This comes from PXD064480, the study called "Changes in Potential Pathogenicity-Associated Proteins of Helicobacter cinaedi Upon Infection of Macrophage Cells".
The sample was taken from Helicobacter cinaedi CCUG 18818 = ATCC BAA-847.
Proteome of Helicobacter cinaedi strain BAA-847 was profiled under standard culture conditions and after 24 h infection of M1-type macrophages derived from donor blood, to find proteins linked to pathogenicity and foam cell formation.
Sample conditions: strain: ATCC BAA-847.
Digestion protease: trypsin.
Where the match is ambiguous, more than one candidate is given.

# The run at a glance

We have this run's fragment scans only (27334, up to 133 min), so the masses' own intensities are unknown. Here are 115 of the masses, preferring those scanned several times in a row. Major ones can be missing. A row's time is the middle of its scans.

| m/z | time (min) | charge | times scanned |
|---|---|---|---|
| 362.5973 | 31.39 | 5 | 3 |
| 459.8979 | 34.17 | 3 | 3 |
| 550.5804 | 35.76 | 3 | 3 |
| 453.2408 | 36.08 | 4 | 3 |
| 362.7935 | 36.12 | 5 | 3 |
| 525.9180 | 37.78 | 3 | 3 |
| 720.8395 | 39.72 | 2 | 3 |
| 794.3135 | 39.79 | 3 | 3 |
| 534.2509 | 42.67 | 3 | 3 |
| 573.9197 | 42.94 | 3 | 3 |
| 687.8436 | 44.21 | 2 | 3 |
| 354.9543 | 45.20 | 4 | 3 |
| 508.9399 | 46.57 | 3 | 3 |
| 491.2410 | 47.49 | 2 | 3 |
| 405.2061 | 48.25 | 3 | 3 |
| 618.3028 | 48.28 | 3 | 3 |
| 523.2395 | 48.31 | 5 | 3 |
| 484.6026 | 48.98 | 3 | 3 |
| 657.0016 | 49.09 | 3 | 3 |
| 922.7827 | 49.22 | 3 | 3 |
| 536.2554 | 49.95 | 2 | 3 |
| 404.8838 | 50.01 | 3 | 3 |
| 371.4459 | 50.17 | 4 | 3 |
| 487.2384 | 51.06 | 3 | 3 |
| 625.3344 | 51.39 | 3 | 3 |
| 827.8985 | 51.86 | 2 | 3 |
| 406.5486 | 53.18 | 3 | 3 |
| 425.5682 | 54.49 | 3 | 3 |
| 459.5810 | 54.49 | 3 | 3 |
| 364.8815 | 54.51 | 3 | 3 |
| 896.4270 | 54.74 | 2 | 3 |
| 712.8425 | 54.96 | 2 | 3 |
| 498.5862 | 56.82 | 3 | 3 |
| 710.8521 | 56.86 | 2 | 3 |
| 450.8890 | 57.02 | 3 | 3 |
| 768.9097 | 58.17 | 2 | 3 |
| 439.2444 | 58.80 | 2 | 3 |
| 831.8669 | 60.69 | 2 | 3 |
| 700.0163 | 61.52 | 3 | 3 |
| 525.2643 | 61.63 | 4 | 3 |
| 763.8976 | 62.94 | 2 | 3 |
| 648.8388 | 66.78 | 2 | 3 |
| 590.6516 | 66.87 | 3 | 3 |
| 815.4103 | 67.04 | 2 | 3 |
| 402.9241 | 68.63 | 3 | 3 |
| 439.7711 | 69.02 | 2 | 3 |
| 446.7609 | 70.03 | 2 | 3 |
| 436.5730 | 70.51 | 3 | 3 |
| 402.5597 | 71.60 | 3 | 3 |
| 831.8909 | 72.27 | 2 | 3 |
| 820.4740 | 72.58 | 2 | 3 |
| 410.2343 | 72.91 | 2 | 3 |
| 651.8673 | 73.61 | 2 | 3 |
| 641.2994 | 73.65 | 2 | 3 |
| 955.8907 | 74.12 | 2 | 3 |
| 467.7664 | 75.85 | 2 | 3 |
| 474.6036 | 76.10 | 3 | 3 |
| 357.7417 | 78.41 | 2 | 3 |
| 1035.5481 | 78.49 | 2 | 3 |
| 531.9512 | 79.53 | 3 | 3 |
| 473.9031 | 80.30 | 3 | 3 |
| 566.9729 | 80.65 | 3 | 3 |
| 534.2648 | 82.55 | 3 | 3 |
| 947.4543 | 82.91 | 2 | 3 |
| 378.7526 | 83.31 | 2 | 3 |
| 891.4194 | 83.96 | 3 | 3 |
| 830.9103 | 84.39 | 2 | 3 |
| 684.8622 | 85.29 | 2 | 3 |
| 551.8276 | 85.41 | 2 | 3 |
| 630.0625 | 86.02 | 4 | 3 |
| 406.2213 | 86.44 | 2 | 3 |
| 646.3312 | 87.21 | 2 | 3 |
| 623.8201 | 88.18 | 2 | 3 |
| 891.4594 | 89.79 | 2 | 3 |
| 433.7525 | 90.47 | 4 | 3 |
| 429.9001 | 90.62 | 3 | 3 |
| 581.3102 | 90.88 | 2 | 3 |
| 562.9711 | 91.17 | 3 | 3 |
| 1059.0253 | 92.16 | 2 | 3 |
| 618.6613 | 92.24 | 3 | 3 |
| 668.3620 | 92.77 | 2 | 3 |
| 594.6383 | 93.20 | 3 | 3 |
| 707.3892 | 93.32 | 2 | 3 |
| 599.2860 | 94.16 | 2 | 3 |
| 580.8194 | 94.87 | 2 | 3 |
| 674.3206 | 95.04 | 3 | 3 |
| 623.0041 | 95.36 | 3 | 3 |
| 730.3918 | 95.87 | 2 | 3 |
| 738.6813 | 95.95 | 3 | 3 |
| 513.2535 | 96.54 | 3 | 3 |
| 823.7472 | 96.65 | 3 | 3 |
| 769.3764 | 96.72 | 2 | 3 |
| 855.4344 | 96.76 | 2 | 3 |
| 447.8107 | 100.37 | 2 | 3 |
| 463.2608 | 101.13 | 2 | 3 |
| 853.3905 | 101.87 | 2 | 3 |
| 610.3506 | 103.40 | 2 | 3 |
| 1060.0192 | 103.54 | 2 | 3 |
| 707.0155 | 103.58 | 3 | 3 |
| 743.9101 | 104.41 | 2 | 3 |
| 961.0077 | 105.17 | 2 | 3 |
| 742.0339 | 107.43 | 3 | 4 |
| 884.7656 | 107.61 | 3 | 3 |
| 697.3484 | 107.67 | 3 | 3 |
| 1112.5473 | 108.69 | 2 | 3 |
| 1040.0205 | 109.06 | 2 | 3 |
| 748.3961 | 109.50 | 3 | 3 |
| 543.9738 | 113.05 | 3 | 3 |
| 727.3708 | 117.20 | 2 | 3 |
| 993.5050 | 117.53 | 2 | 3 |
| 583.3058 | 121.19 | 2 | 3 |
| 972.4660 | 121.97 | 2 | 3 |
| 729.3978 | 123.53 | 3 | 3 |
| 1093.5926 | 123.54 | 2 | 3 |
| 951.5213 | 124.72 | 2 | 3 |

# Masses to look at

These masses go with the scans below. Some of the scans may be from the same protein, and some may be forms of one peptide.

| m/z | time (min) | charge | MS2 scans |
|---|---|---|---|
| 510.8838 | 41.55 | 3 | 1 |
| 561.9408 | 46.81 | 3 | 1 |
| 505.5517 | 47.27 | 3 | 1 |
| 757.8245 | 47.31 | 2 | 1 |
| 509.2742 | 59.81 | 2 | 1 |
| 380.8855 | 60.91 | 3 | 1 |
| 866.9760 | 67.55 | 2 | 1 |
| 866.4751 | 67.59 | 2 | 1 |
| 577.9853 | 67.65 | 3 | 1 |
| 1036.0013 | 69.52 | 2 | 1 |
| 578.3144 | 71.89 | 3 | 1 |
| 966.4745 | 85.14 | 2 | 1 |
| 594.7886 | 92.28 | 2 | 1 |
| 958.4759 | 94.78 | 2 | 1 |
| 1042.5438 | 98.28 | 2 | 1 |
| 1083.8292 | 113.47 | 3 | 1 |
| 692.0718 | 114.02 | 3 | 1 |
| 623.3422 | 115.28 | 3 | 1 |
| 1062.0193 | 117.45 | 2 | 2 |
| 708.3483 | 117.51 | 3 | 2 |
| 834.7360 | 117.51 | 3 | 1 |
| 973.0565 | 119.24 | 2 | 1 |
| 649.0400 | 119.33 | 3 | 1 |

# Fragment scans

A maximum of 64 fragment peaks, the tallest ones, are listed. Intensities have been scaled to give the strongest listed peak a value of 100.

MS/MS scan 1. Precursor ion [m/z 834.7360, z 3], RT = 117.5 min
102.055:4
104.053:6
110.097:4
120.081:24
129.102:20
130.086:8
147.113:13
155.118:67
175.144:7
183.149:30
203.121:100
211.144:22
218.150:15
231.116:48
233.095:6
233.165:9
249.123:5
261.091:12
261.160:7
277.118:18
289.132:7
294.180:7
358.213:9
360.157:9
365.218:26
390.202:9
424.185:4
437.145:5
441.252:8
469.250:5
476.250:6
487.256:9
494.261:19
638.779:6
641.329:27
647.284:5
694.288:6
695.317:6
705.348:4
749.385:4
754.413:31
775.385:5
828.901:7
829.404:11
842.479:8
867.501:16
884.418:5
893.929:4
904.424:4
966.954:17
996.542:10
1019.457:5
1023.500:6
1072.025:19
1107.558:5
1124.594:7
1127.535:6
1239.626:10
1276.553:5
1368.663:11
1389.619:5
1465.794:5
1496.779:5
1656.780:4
Candidate: VMEPLFEC[+57.0215]KEDQEILFEFAK
How sure: very high
Marked peaks:
203.121  a2
231.116  b2
754.413  y6
183.149  int(PL-CO)
641.329  y5
365.218  y3
120.081  imm. F
211.144  int(PL)
129.102  y1-H2O
494.261  y4
1072.025  y17 2+
277.118  int(FE)
966.954  y15 2+
867.501  y7
218.150  y2
147.113  y1
261.091  int(ME)
1368.663  y11
829.404  y13 2+ isotope
1239.626  y10
996.542  y8
360.157  b3
358.213  int(PLF)
233.165  int(LF-CO)
390.202  int(LFE)
487.256  int(EPLF)
130.086  y1-NH3
1124.594  y9
261.160  int(LF)
289.132  int(C[+57.0215]K)
828.901  y13 2+
1023.500  y16 2+
1127.535  y18-H2O 2+
476.250  y4-H2O
233.095  int(ME-CO)
104.053  imm. M
647.284  int(PLFEC[+57.0215])
249.123  int(FE-CO)
884.418  y14-H2O 2+
775.385  int(PLFEC[+57.0215]K)
1656.780  y13
424.185  int(FEF)
102.055  imm. E

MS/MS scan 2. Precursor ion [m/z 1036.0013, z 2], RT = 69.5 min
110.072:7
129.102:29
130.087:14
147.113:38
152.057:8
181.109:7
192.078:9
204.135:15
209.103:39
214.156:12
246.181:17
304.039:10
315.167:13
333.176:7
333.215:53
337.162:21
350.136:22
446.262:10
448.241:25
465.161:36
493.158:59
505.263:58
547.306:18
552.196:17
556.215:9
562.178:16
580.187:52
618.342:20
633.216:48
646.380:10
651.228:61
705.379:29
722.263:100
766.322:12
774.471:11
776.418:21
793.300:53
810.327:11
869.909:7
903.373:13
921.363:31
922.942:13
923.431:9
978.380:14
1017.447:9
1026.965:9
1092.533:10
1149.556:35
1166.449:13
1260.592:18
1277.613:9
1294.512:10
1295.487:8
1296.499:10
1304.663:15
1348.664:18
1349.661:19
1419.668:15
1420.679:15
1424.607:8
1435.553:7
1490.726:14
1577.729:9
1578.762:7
Candidate: AHQENWHMFDKVTLEGK as its M+1 isotope
How sure: very high
Marked peaks:
209.103  b2
147.113  y1
129.102  y1-H2O
337.162  b3
547.306  y5
1304.663  y11
204.135  y2
130.087  y1-NH3
1490.726  y12
315.167  y3-H2O
903.373  b7
922.942  y15-NH3 2+
766.322  b6
774.471  y7
446.262  y4
646.380  y6
1296.499  b10
1026.965  prec-NH3 2+
1424.607  b11
333.176  y3
110.072  imm. H
181.109  a2

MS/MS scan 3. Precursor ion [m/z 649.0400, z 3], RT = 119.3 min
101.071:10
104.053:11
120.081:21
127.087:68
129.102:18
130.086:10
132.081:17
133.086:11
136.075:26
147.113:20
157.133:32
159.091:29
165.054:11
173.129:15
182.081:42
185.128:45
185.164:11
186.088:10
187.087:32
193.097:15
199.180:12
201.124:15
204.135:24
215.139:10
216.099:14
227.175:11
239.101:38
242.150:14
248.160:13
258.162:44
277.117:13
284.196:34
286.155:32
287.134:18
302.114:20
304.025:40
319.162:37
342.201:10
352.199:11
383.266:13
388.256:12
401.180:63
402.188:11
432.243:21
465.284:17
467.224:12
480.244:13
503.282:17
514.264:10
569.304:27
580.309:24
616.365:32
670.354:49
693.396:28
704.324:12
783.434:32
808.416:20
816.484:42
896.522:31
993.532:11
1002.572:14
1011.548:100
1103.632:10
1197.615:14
Candidate: ALVVIGTGMTSVSLLDLQK
How sure: very high
Marked peaks:
185.128  b2
816.484  y7
284.196  b3
157.133  a2
616.365  y5
147.113  y1
129.102  y1-H2O
503.282  y4
383.266  b4
388.256  y3
104.053  imm. M
1103.632  y10
130.086  y1-NH3
101.071  imm. Q

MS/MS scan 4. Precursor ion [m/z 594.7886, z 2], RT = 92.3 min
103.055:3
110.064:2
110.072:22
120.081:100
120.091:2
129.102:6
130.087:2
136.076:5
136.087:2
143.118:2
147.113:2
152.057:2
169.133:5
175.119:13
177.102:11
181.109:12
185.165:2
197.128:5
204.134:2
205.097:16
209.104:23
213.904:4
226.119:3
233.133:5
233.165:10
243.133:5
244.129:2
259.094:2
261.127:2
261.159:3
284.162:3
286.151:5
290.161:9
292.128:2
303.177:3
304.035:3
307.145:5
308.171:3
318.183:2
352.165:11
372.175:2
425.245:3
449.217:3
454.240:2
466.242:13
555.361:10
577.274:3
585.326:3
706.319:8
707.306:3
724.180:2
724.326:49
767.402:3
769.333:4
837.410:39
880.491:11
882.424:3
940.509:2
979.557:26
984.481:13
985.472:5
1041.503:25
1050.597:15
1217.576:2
Candidate: FGFLEEYQR
How sure: very high
Marked peaks:
120.081  imm. F
724.326  y5
837.410  y6
1041.503  y8
205.097  b2
466.242  y3
175.119  y1
984.481  y7
352.165  b3
177.102  a2
233.165  int(FL-CO)
706.319  y5-H2O
136.076  imm. Y
286.151  y2-NH3
243.133  int(LE)
261.159  int(FL)
707.306  y5-NH3
449.217  y3-NH3
303.177  y2
577.274  y4-H2O
318.183  int(GFL)
292.128  int(YQ)
259.094  int(EE)
372.175  int(LEE)

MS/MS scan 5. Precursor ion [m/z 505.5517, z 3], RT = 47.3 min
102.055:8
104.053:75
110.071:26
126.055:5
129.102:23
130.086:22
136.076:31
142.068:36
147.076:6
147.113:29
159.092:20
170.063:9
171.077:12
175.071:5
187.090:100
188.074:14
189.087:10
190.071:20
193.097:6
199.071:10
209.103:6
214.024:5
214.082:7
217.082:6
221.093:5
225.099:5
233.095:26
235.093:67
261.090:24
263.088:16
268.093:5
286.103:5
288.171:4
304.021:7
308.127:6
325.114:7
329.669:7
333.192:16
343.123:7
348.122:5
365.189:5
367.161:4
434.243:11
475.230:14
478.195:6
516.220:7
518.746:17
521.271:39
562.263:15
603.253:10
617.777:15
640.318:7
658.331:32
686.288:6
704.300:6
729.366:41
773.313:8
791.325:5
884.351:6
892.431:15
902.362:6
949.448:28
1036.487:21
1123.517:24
Candidate: MMESSGYAHSTWK
How sure: very high
Marked peaks:
104.053  imm. M
235.093  a2
729.366  y6
521.271  y4
658.331  y5
136.076  imm. Y
147.113  y1
949.448  y8
233.095  int(ME-CO)
110.071  imm. H
261.090  int(ME)
1123.517  y10
129.102  y1-H2O
130.086  y1-NH3
1036.487  y9
159.092  imm. W
518.746  y9 2+
263.088  b2
333.192  y2
562.263  y10 2+
617.777  y11-H2O 2+
892.431  y7
475.230  y8 2+
171.077  int(ST-H2O)
434.243  y3
199.071  int(ES-H2O)
189.087  int(ST)
102.055  imm. E
329.669  y5 2+
640.318  y5-H2O
217.082  int(ES)
209.103  int(AH)
193.097  int(GY-CO)
147.076  int(SS-CO)
365.189  y6 2+
175.071  int(SS)
221.093  int(GY)
225.099  int(HS)
348.122  int(MES)

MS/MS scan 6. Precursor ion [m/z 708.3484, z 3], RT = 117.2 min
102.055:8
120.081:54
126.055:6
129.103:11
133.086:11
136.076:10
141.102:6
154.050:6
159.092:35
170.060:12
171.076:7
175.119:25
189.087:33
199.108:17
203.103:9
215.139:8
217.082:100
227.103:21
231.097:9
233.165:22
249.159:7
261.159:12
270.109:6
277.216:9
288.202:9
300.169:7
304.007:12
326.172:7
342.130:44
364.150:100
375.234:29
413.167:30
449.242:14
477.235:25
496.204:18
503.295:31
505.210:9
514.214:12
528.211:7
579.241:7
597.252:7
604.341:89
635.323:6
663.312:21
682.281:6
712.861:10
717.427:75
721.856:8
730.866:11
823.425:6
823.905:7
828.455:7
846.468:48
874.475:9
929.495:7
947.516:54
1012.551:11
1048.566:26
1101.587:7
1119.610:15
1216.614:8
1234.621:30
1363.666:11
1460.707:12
Candidate: SEFIWPEDATTELTQSIR
How sure: very high
Marked peaks:
364.150  b3
217.082  b2
604.341  y5
717.427  y6
120.081  imm. F
947.516  y8
846.468  y7
342.130  int(PED)
159.092  imm. W
189.087  a2
503.295  y4
413.167  int(PEDA)
1234.621  y11
375.234  y3
1048.566  y9
175.119  y1
477.235  b4
233.165  int(FI-CO)
663.312  b5
227.103  int(PE)
199.108  int(PE-CO)
1119.610  y10
449.242  a4
1460.707  y13
261.159  int(FI)
514.214  int(PEDAT)
1363.666  y12
730.866  y13 2+
231.097  int(TE)
288.202  y2
203.103  int(TT)
1216.614  y11-H2O
102.055  imm. E
721.856  y13-H2O 2+
215.139  int(LT)
528.211  int(WPED)
828.455  y7-H2O
1101.587  y10-H2O
823.905  y14 2+
300.169  int(IW)
929.495  y8-H2O
635.323  a5

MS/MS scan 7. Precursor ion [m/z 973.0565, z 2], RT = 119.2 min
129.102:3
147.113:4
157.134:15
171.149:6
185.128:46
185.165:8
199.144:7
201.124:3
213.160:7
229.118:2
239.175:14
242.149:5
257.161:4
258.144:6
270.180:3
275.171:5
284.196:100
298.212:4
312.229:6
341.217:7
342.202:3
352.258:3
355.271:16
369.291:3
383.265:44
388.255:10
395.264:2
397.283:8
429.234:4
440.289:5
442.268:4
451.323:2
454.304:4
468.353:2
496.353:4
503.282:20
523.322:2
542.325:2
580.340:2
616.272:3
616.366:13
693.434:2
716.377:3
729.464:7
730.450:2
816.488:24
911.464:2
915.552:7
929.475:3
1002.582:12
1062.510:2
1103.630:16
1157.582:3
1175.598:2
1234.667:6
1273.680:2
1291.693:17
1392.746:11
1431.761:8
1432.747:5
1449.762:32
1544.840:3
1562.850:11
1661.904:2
Same neutral mass as scan 3, at another charge and at about the same time. Recurring here: scan 3's b3, b4, y1, y3, y4, y5, y7 and y10.
Candidate: ALVVIGTGMTSVSLLDLQK
How sure: very high
Marked peaks:
284.196  b3
185.128  b2
383.265  b4
1449.762  y14
816.488  y7
503.282  y4
1291.693  y12
355.271  a4
1103.630  y10
157.134  a2
616.366  y5
1002.582  y9
1562.850  y15
1392.746  y13
388.255  y3
1431.761  y14-H2O
185.165  int(LV-CO)
915.552  y8
199.144  int(VV)
213.160  int(LV)
1234.667  y11
171.149  int(VV-CO)
312.229  int(LVV)
258.144  y2-NH3
275.171  y2
242.149  int(LQ)
1432.747  y14-NH3
496.353  b5
257.161  y2-H2O
147.113  y1
429.234  int(SLLD)
201.124  int(SL)
1544.840  y15-H2O
270.180  int(VIG)
129.102  y1-H2O
342.202  int(LLD)
716.377  y14-H2O 2+
1661.904  y16
693.434  b8-H2O
468.353  a5
229.118  int(LD)
1273.680  y12-H2O

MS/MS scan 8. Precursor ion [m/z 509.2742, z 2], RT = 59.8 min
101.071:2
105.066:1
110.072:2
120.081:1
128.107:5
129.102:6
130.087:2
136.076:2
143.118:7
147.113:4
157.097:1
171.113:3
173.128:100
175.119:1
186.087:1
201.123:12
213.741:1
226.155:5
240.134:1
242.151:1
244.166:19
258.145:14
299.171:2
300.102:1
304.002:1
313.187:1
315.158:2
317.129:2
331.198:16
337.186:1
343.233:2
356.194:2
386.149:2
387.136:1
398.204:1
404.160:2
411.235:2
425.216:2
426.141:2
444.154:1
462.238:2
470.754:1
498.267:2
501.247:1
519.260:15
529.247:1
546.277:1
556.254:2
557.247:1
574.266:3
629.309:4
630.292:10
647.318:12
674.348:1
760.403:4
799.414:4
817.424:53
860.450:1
Candidate: SIGLQGMSPK
How sure: very high
Marked peaks:
173.128  a2
817.424  y8
244.166  y2
331.198  y3
519.260  y5
258.145  b3
201.123  b2
647.318  y6
630.292  y6-NH3
143.118  int(IG-CO)
129.102  y1-H2O
226.155  y2-H2O
147.113  y1
760.403  y7
629.309  y6-H2O
799.414  y8-H2O
171.113  int(IG)
299.171  int(GLQ)
356.194  int(GLQG)
404.160  int(QGMS)
101.071  imm. Q
130.087  y1-NH3
317.129  int(QGM)
315.158  y6-H2O 2+
462.238  y4
313.187  y3-H2O
240.134  b3-H2O
501.247  y5-H2O
186.087  int(QG)
242.151  int(LQ)

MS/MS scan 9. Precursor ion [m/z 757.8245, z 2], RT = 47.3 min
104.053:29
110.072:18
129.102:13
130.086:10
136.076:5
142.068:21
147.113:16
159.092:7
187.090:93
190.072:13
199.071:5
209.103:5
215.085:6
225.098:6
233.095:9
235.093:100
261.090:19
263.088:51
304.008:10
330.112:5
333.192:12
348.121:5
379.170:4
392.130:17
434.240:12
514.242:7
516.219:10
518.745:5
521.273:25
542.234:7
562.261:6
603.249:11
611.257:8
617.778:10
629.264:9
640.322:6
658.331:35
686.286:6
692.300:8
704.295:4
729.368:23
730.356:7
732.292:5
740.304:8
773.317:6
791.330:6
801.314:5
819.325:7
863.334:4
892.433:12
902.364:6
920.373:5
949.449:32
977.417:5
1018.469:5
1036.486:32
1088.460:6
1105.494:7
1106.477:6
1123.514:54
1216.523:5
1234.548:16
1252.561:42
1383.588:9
The same neutral mass as scan 5, at another charge and at about the same time. Recurring here: that scan's y5, y6, y7, y8, y9, y9 2+, y10 and y10 2+.
Candidate: MMESSGYAHSTWK
How sure: very high
Marked peaks:
235.093  a2
1123.514  y10
263.088  b2
1252.561  y11
658.331  y5
1036.486  y9
949.449  y8
104.053  imm. M
521.273  y4
729.368  y6
261.090  int(ME)
110.072  imm. H
392.130  b3
147.113  y1
1234.548  y11-H2O
129.102  y1-H2O
434.240  y3
892.433  y7
333.192  y2
130.086  y1-NH3
617.778  y11-H2O 2+
233.095  int(ME-CO)
1383.588  y12
692.300  y12 2+
159.092  imm. W
225.098  int(HS)
562.261  y10 2+
640.322  y5-H2O
209.103  int(AH)
1018.469  y9-H2O
136.076  imm. Y
330.112  int(MES-H2O)
348.121  int(MES)
518.745  y9 2+

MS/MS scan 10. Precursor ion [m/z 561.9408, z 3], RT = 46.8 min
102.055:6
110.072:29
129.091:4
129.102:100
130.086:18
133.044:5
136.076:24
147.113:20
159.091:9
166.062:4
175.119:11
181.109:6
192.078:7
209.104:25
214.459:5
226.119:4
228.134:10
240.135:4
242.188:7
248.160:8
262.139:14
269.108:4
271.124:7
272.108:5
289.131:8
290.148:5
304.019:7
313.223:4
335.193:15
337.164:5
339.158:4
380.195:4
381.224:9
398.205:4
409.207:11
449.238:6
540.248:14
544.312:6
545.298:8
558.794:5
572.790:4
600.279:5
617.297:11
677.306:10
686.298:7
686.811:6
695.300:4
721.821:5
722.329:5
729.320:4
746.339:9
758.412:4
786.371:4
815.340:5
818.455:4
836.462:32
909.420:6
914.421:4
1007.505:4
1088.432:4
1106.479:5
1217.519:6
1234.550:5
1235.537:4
Candidate: LKAHQENWHMFDK
How sure: very high
Marked peaks:
129.102  y1-H2O
110.072  imm. H
147.113  y1
130.086  y1-NH3
540.248  y4
262.139  y2
409.207  y3
677.306  y5
159.091  imm. W
686.298  y10 2+
242.188  b2
102.055  imm. E
1106.479  y8
722.329  y11 2+ isotope
337.164  int(AHQ)
721.821  y11 2+
572.790  b9 2+
339.158  y5 2+
313.223  b3
1007.505  b8

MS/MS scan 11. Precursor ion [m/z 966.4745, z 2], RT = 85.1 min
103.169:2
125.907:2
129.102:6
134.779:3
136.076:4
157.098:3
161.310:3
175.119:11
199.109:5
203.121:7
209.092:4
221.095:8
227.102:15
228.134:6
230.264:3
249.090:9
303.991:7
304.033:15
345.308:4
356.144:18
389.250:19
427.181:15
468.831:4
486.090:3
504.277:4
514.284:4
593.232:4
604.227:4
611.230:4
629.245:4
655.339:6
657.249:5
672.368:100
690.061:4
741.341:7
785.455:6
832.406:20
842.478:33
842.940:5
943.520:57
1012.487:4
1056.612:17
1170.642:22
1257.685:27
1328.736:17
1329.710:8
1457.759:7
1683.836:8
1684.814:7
Candidate: M[+15.9949]TPEEASNITGIPADTIR
How sure: very high
Marked peaks:
672.368  y6
943.520  y9
842.478  y8
1257.685  y12
1170.642  y11
389.250  y3
356.144  int(PEE)
1328.736  y13
1056.612  y10
227.102  int(PE)
427.181  int(PEEA)
175.119  y1
249.090  b2
1683.836  y16
221.095  a2
1457.759  y14
228.134  int(NI)
785.455  y7
655.339  y6-NH3
199.109  int(TP)
657.249  b6-H2O
604.227  b5
209.092  int(PE-H2O)
504.277  y4

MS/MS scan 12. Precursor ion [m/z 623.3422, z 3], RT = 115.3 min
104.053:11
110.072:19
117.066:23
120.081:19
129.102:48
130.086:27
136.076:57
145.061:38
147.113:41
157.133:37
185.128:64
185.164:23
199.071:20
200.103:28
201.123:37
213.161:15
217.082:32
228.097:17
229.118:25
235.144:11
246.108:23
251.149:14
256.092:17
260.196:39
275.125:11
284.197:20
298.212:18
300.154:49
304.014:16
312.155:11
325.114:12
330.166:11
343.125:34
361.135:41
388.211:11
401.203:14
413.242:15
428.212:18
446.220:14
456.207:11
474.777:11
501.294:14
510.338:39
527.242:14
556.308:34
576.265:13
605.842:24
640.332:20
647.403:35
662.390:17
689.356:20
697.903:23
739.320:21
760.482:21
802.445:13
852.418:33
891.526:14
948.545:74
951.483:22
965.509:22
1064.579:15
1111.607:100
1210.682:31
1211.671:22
Candidate: SGTDIALVYGMLHHIIK
How sure: very high
Marked peaks:
1111.607  y9
948.545  y8
185.128  int(IA)
136.076  imm. Y
300.154  int(DIA)
129.102  y1-H2O
361.135  b4
147.113  y1
260.196  y2
510.338  y4
145.061  b2
201.123  int(DI-CO)
157.133  int(IA-CO)
647.403  y5
556.308  y9 2+
343.125  b4-H2O
217.082  int(TD)
1210.682  y10
130.086  y1-NH3
229.118  int(DI)
605.842  y10 2+
697.903  y12 2+
185.164  int(LV-CO)
117.066  a2
246.108  b3
760.482  y6
199.071  int(TD-H2O)
640.332  b7-H2O
284.197  int(ALV)
110.072  imm. H
298.212  int(IAL)
662.390  y11 2+
228.097  b3-H2O
413.242  int(DIAL)
213.161  int(LV)
527.242  b6-H2O
401.203  int(TDIA)
251.149  int(LH)
501.294  int(LHHI)
891.526  y7
104.053  imm. M
330.166  int(TDI)
275.125  int(HH)
456.207  b5-H2O
474.777  y8 2+
312.155  int(TDI-H2O)
388.211  int(LHH)

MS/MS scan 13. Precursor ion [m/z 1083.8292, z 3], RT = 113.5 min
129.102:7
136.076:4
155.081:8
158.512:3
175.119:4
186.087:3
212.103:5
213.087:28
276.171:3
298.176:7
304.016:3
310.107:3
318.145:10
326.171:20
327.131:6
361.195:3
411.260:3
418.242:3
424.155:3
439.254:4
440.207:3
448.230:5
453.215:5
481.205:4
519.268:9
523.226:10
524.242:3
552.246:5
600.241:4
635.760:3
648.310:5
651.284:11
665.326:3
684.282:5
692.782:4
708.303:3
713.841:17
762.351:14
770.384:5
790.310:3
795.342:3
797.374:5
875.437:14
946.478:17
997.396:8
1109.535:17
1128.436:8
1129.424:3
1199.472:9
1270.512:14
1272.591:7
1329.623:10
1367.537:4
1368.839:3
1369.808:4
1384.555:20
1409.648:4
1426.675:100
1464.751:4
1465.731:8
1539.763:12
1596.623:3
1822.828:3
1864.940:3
Candidate: GHDNVQGSSDMAANPDILPGYYALNEASWR as its M+1 isotope
How sure: very high
Marked peaks:
1426.675  y12
213.087  int(PD)
1384.555  b14
326.171  int(PDI)
946.478  y8
1109.535  y9
713.841  y12 2+
875.437  y7
1270.512  b13
762.351  y6
1539.763  y13
651.284  b6
318.145  int(PGY)
1329.623  y11
523.226  b5
1199.472  b12
519.268  y4
997.396  b10
155.081  int(PG)
1128.436  b11
1272.591  y10
327.131  int(YY)
448.230  y3
552.246  int(PGYYA)
770.384  y13 2+
648.310  y5
212.103  int(NP)
136.076  imm. Y
175.119  y1
692.782  b14 2+
1367.537  b14-NH3
600.241  b12 2+
1409.648  y12-NH3
439.254  int(PDIL)
481.205  int(PGYY)
635.760  b13 2+
790.310  b16-NH3 2+
795.342  b8
186.087  int(QG)
1864.940  y16
361.195  y2
665.326  int(PGYYAL)
708.303  b7
1596.623  b16
424.155  b4

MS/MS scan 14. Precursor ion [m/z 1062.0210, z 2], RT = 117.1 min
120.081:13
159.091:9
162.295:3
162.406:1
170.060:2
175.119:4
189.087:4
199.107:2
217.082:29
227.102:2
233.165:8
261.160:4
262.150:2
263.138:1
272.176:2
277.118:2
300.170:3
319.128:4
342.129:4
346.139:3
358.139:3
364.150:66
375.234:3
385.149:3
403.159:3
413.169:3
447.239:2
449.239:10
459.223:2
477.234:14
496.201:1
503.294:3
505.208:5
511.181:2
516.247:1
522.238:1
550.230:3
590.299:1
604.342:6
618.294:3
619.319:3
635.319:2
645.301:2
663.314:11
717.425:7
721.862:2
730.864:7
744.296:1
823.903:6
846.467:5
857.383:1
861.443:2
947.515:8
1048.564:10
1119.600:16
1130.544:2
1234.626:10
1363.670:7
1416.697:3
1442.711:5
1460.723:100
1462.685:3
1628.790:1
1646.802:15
The same neutral mass as scan 6, at another charge and at about the same time. Recurring here: that scan's y8, y9, y10, y11, y12, y13, y13 2+ and y14 2+.
Candidate: SEFIWPEDATTELTQSIR
How sure: very high
Marked peaks:
1460.723  y13
364.150  b3
217.082  b2
1119.600  y10
1646.802  y14
477.234  b4
120.081  imm. F
663.314  b5
1234.626  y11
1048.564  y9
449.239  a4
159.091  imm. W
233.165  int(FI-CO)
947.515  y8
717.425  y6
730.864  y13 2+
1363.670  y12
823.903  y14 2+
604.342  y5
846.467  y7
1442.711  y13-H2O
175.119  y1
342.129  int(PED)
261.160  int(FI)
189.087  a2
375.234  y3
300.170  int(IW)
413.169  int(PEDA)
346.139  b3-H2O
503.294  y4
227.102  int(PE)
635.319  a5
459.223  b4-H2O
645.301  b5-H2O
447.239  int(FIW)
272.176  int(IW-CO)
277.118  int(EF)
199.107  int(PE-CO)
721.862  y13-H2O 2+
1628.790  y14-H2O

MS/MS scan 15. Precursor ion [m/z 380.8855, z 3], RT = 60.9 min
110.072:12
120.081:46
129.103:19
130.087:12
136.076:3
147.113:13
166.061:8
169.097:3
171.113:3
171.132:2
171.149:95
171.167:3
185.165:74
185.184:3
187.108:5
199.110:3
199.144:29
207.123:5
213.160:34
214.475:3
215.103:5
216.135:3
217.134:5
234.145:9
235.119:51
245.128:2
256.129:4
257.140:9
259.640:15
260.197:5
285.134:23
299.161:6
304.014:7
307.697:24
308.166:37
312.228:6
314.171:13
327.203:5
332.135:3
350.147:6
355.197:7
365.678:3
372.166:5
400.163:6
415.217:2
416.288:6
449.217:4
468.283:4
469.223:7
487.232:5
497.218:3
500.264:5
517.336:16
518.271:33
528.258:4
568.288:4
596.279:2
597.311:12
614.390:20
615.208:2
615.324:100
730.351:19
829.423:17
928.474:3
Candidate: IVVVDPHFSK
How sure: very high
Marked peaks:
615.324  y5
171.149  int(VV-CO)
185.165  a2
235.119  int(PH)
120.081  imm. F
308.166  y5 2+
213.160  b2
518.271  y4
199.144  int(VV)
285.134  int(HF)
730.351  y6
129.103  y1-H2O
829.423  y7
259.640  y4 2+
314.171  int(VVD)
147.113  y1
597.311  y5-H2O
130.087  y1-NH3
110.072  imm. H
234.145  y2
257.140  int(HF-CO)
469.223  int(PHFS)
312.228  b3
299.161  y5-H2O 2+
350.147  int(DPH)
215.103  int(VD)
207.123  int(PH-CO)
187.108  int(VD-CO)
500.264  y4-H2O
372.166  int(HFS)
449.217  int(VDPH)
497.218  int(DPHF)
365.678  y6 2+
216.135  y2-H2O
415.217  y7 2+

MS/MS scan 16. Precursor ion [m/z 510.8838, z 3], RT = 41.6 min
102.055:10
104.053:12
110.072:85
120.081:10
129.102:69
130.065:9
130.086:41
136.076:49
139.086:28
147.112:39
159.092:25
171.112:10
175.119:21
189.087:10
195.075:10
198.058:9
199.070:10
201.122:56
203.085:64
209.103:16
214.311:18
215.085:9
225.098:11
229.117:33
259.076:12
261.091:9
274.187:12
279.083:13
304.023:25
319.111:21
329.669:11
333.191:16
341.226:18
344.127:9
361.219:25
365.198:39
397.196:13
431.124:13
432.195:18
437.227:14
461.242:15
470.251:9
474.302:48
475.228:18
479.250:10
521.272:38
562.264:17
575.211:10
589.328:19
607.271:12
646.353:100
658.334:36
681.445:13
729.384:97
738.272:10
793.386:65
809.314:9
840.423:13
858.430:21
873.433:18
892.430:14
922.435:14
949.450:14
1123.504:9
Relative to scan 9, the neutral mass is about 16.00 Da heavier. Recurring here: that scan's y1, y2, y4, y5, y7, y8, y10 and y10 2+. Moved by the same mass: that scan's b2 to 279.083.
Candidate: M[+15.9949]MESSGYAHSTWK
How sure: low
Close rivals: MM[+15.9949]ESSGYAHSTWK - low
Marked peaks, taking the likeliest candidate:
110.072  imm. H
129.102  y1-H2O
136.076  imm. Y
130.086  y1-NH3
147.112  y1
521.272  y4
658.334  y5
159.092  imm. W
475.228  y8 2+
562.264  y10 2+
333.191  y2
949.450  y8
892.430  y7
279.083  b2
104.053  imm. M
329.669  y5 2+
738.272  b7-CH4SO
102.055  imm. E
575.211  b6-CH4SO
215.085  b2-CH4SO
344.127  b3-CH4SO
809.314  b8-CH4SO
1123.504  y10
Probable second peptide in the scan: VEM[+15.9949]GDLSVR, 2+, precursor 511.25. Ions: y1 175.119, b2 229.117, y2 274.187, y3 361.219, y4 474.302, y5 589.328, y6 646.353, y7 793.386

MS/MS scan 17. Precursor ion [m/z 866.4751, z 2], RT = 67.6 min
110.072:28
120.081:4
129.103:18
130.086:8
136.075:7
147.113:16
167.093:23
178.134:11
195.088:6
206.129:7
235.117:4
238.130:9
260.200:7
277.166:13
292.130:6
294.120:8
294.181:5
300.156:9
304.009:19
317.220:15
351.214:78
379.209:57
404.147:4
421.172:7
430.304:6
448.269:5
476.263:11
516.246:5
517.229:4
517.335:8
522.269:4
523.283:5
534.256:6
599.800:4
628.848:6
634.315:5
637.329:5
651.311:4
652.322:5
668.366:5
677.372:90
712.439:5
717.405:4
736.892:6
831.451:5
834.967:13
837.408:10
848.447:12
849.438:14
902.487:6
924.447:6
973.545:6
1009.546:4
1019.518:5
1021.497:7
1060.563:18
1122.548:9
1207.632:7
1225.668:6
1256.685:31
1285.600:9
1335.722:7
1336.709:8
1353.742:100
Candidate: IAGHPPVSAANAESLGLK
How sure: very high
Marked peaks:
1353.742  y14
677.372  y14 2+
351.214  a4
379.209  b4
1256.685  y13
110.072  imm. H
167.093  int(GH-CO)
129.103  y1-H2O
1060.563  y11
147.113  y1
317.220  y3
476.263  b5
1285.600  b14-NH3
130.086  y1-NH3
517.335  y5
1336.709  y14-NH3
1335.722  y14-H2O
260.200  y2
902.487  y9
628.848  y13 2+
973.545  y10
430.304  y4
195.088  int(GH)
736.892  b16 2+
448.269  a5
294.181  int(PPV)
831.451  y8
668.366  y14-H2O 2+
235.117  int(HP)
717.405  y7
522.269  y11-NH3 2+
599.800  b13-NH3 2+

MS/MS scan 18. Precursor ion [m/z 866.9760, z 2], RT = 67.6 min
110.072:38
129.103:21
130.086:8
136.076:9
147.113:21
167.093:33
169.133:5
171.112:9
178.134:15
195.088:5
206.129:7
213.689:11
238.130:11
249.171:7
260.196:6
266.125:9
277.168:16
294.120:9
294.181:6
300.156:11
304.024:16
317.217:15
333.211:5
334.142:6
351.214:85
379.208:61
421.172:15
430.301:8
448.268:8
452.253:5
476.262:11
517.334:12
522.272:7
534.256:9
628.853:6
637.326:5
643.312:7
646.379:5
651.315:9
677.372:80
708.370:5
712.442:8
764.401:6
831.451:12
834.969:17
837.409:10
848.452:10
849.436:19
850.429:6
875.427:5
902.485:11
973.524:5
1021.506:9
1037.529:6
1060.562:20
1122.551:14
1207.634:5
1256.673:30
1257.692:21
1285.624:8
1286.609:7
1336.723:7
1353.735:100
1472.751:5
Candidate: IAGHPPVSAANAESLGLK as its M+1 isotope
How sure: very high
Marked peaks:
1353.735  y14
351.214  a4
677.372  y14 2+
379.208  b4
110.072  imm. H
167.093  int(GH-CO)
1256.673  y13
147.113  y1
129.103  y1-H2O
1060.562  y11
317.217  y3
517.334  y5
831.451  y8
902.485  y9
476.262  b5
266.125  int(AGH)
171.112  int(LG)
448.268  a5
130.086  y1-NH3
1285.624  b14-NH3
430.301  y4
643.312  b14-NH3 2+
1336.723  y14-NH3
522.272  y11-NH3 2+
260.196  y2
294.181  int(PPV)
628.853  y13 2+
1472.751  b16
195.088  int(GH)
973.524  y10
646.379  y6
452.253  int(PPVSA)
708.370  b15 2+

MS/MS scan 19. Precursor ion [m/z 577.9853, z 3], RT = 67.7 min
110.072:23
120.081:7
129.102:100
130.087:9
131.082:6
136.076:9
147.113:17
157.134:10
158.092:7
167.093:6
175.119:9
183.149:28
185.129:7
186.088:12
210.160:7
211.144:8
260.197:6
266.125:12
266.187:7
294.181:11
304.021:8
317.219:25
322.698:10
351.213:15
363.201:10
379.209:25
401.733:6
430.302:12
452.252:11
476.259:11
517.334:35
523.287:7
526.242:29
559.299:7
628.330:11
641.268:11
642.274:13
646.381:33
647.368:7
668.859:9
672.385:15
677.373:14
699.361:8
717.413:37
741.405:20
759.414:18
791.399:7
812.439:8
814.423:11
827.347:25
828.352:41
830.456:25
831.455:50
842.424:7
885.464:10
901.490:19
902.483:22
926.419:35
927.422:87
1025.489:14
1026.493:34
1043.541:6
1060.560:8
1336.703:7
Same neutral mass as scan 17, in a different charge state and at about the same time. Recurring here: that scan's y2, y3, y4, y5, y7, y8, y11 and y14 2+.
Candidate: IAGHPPVSAANAESLGLK
How sure: very high
Marked peaks:
129.102  y1-H2O
831.455  y8
717.413  y7
517.334  y5
646.381  y6
830.456  b9
379.209  b4
317.219  y3
110.072  imm. H
741.405  b8-H2O
901.490  b10
759.414  b8
147.113  y1
351.213  a4
672.385  b7
677.373  y14 2+
266.125  int(AGH)
430.302  y4
186.088  int(AN)
294.181  int(PPV)
476.259  b5
452.252  int(PPVSA)
814.423  y8-NH3
885.464  y9-NH3
157.134  a2
668.859  y14-NH3 2+
130.087  y1-NH3
812.439  b9-H2O
1060.560  y11
699.361  b15-H2O 2+
523.287  int(PPVSAA)
158.092  int(AN-CO)
185.129  b2
1336.703  y14-NH3
260.197  y2
1043.541  y11-NH3

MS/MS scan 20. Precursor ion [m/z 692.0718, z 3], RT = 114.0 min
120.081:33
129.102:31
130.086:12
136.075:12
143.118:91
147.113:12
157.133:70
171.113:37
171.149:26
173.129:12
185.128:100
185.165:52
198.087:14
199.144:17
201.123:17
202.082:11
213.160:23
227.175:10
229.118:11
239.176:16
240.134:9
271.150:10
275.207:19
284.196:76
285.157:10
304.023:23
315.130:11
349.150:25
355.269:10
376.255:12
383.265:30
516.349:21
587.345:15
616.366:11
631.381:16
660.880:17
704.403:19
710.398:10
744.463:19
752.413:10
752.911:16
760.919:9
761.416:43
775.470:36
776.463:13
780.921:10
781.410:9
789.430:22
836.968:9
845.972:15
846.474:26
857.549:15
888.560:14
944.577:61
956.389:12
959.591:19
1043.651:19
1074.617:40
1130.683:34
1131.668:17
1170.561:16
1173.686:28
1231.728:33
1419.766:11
Candidate: ALVVIGTGMTSVSLLDLQKK as its M+1 isotope
How sure: very high
Marked peaks:
185.128  b2
143.118  int(IG-CO)
284.196  b3
157.133  a2
944.577  y8
185.165  int(LV-CO)
761.416  y14 2+ isotope
171.113  int(IG)
1130.683  y10
1231.728  y11
129.102  y1-H2O
383.265  b4
171.149  int(VV-CO)
846.474  y16 2+ isotope
213.160  int(LV)
789.430  y15 2+
516.349  y4
1043.651  y9
275.207  y2
744.463  y6
199.144  int(VV)
201.123  int(SL)
752.911  y14-NH3 2+ isotope
631.381  y5
857.549  y7
845.972  y16 2+
147.113  y1
173.129  int(SL-CO)
130.086  y1-NH3
229.118  int(LD)
1419.766  y13
616.366  y11 2+
710.398  y13 2+
355.269  a4
752.413  y14-NH3 2+
780.921  y15-NH3 2+
227.175  int(LL)
760.919  y14 2+
836.968  y16-H2O 2+

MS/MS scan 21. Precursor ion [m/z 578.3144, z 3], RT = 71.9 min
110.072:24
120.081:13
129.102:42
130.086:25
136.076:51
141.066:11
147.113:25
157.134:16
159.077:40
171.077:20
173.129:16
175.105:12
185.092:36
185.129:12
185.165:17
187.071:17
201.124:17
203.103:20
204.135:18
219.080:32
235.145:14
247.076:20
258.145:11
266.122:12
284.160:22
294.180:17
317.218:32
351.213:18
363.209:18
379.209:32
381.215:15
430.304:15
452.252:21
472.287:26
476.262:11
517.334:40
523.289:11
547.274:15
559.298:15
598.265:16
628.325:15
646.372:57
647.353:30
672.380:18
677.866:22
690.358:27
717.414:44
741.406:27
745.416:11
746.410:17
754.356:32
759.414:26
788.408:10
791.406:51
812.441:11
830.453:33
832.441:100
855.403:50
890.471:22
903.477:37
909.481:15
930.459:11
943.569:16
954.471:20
Relative to scan 17, the neutral mass is about 0.99 Da heavier. The peaks in common include scan 17's b4, b5, y1, y3, y4, y5 and y7. Moved by the same mass, divided by the ion's charge: scan 17's y8 to 832.441, y9 to 903.477, y14 2+ to 677.866.
Candidate: IAGHPPVSAAN[+0.9840]AESLGLK
How sure: very high
Marked peaks:
832.441  y8
646.372  y6
717.414  y7
129.102  y1-H2O
517.334  y5
903.477  y9
830.453  b9
379.209  b4
317.218  y3
741.406  b8-H2O
759.414  b8
130.086  y1-NH3
147.113  y1
110.072  imm. H
284.160  int(PVS)
677.866  y14 2+
452.252  int(PPVSA)
351.213  a4
672.380  b7
294.180  int(PPV)
157.134  a2
381.215  int(PPVS)
430.304  y4
266.122  int(AGH)
185.129  b2
812.441  b9-H2O
476.262  b5
258.145  int(VSA)
523.289  int(PPVSAA)

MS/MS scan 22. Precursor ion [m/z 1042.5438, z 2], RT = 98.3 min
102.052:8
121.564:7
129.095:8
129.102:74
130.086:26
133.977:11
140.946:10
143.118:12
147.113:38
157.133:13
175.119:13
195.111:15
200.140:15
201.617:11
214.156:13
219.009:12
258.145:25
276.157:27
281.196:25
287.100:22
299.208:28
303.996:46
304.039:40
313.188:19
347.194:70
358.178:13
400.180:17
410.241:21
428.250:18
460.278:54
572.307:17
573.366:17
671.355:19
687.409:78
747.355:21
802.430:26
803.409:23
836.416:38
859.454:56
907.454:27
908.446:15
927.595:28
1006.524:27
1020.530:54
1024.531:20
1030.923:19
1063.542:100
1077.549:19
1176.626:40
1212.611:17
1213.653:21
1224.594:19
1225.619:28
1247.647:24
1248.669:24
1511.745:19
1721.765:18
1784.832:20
Candidate: KAVEGSTYALGFGN[+0.9840]NILAEK as its M+1 isotope
How sure: moderate
Close rivals: KAVEGSTYALGFGNN[+0.9840]ILAEK as its M+1 isotope - very low
Marked peaks, taking the likeliest candidate:
1063.542  y10
687.409  y6
129.102  y1-H2O
347.194  y3
859.454  y8
1020.530  b10
460.278  y4
1176.626  y11
836.416  b8
147.113  y1
299.208  b3
276.157  y2
907.454  b9
1006.524  y9
130.086  y1-NH3
802.430  y7
281.196  b3-H2O
258.145  y2-H2O
1247.647  y12
803.409  b16-H2O 2+
287.100  int(GN[+0.9840]N)
747.355  b15-NH3 2+
410.241  b4-H2O
1077.549  b11
428.250  b4
572.307  b6
400.180  int(GN[+0.9840]NI)
573.366  y5
200.140  b2

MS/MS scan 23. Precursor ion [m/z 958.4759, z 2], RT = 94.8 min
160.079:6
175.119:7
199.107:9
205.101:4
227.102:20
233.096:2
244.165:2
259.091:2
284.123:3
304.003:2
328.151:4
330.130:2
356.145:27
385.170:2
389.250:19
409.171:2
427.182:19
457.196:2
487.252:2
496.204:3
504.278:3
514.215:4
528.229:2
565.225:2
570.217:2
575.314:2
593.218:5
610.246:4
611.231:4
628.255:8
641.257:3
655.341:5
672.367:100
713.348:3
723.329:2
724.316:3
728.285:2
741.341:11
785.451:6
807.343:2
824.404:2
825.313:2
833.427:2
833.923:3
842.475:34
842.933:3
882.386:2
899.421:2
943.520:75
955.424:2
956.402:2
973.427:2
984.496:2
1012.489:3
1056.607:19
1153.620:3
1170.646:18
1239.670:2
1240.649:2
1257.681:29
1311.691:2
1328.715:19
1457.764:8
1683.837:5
Against scan 11, the neutral mass is about 16.00 Da lighter. Recurring here: scan 11's y7, y8, y9, y10, y11, y12, y13 and y14. Moved by the same mass: scan 11's b2 to 233.096.
Candidate: MTPEEASNITGIPADTIR
How sure: very high
Marked peaks:
672.367  y6
943.520  y9
842.475  y8
1257.681  y12
356.145  int(PEE)
227.102  int(PE)
427.182  int(PEEA)
1056.607  y10
1328.715  y13
389.250  y3
1170.646  y11
199.107  int(TP)
1457.764  y14
628.255  int(PEEASN)
175.119  y1
785.451  y7
655.341  y6-NH3
205.101  a2
514.215  int(PEEAS)
328.151  int(TPE)
504.278  y4
641.257  b6-H2O
833.923  y16-NH3 2+
1153.620  y11-NH3
284.123  int(PAD)
833.427  y16-H2O 2+
973.427  b9
233.096  b2
728.285  b7-H2O
570.217  b5-H2O
1240.649  y12-NH3
575.314  y5
955.424  b9-H2O
457.196  int(TPEE)
956.402  b9-NH3
487.252  y4-NH3
259.091  int(EE)
385.170  int(PADT)
1311.691  y13-NH3
1239.670  y12-H2O
330.130  int(EEA)

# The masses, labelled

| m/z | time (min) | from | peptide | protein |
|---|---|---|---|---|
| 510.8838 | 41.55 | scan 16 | M[+15.9949]MESSGYAHSTWK (site uncertain) | Molybdopterin oxidoreductase (A0ABN0BA10) |
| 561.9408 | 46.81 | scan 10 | LKAHQENWHMFDK | Molybdopterin oxidoreductase (A0ABN0BA10) |
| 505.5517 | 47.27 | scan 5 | MMESSGYAHSTWK | Molybdopterin oxidoreductase (A0ABN0BA10) |
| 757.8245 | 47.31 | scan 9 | MMESSGYAHSTWK | Molybdopterin oxidoreductase (A0ABN0BA10) |
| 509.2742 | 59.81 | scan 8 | SIGLQGMSPK | Molybdopterin oxidoreductase (A0ABN0BA10) |
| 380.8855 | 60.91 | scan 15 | IVVVDPHFSK | Molybdopterin oxidoreductase (A0ABN0BA10) |
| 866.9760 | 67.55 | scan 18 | IAGHPPVSAANAESLGLK as its M+1 isotope | Molybdopterin oxidoreductase (A0ABN0BA10) |
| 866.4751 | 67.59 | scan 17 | IAGHPPVSAANAESLGLK | Molybdopterin oxidoreductase (A0ABN0BA10) |
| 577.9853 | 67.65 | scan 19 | IAGHPPVSAANAESLGLK | Molybdopterin oxidoreductase (A0ABN0BA10) |
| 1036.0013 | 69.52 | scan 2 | AHQENWHMFDKVTLEGK as its M+1 isotope | Molybdopterin oxidoreductase (A0ABN0BA10) |
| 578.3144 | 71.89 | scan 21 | IAGHPPVSAAN[+0.9840]AESLGLK | Molybdopterin oxidoreductase (A0ABN0BA10) |
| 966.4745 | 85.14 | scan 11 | M[+15.9949]TPEEASNITGIPADTIR | Molybdopterin oxidoreductase (A0ABN0BA10) |
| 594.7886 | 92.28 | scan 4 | FGFLEEYQR | Molybdopterin oxidoreductase (A0ABN0BA10) |
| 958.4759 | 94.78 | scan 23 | MTPEEASNITGIPADTIR | Molybdopterin oxidoreductase (A0ABN0BA10) |
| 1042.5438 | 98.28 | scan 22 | KAVEGSTYALGFGN[+0.9840]NILAEK as its M+1 isotope (uncertain) | Molybdopterin oxidoreductase (A0ABN0BA10) |
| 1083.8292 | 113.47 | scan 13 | GHDNVQGSSDMAANPDILPGYYALNEASWR as its M+1 isotope | Molybdopterin oxidoreductase (A0ABN0BA10) |
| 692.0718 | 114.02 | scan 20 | ALVVIGTGMTSVSLLDLQKK as its M+1 isotope | Molybdopterin oxidoreductase (A0ABN0BA10) |
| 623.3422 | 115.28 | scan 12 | SGTDIALVYGMLHHIIK | Molybdopterin oxidoreductase (A0ABN0BA10) |
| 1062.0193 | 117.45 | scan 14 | SEFIWPEDATTELTQSIR | Molybdopterin oxidoreductase (A0ABN0BA10) |
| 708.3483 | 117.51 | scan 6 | SEFIWPEDATTELTQSIR | Molybdopterin oxidoreductase (A0ABN0BA10) |
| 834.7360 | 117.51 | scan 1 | VMEPLFEC[+57.0215]KEDQEILFEFAK | Molybdopterin oxidoreductase (A0ABN0BA10) |
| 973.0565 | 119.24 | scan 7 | ALVVIGTGMTSVSLLDLQK | Molybdopterin oxidoreductase (A0ABN0BA10) |
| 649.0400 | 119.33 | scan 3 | ALVVIGTGMTSVSLLDLQK | Molybdopterin oxidoreductase (A0ABN0BA10) |

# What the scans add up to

- Scans 1, 2, 3, 4, 5, 6, 7, 8, 9, 10, 11, 12, 13, 14, 15, 16, 17, 18, 19, 20, 21, 22 and 23: 15 peptides of Molybdopterin oxidoreductase (HCCG_00966, A0ABN0BA10). These scans cover residues 58-67, 80-96, 122-139, 194-223, 245-257, 276-295, 351-370, 372-380, 392-419, 421-439, 503-520 and 527-546 of its 754 residues.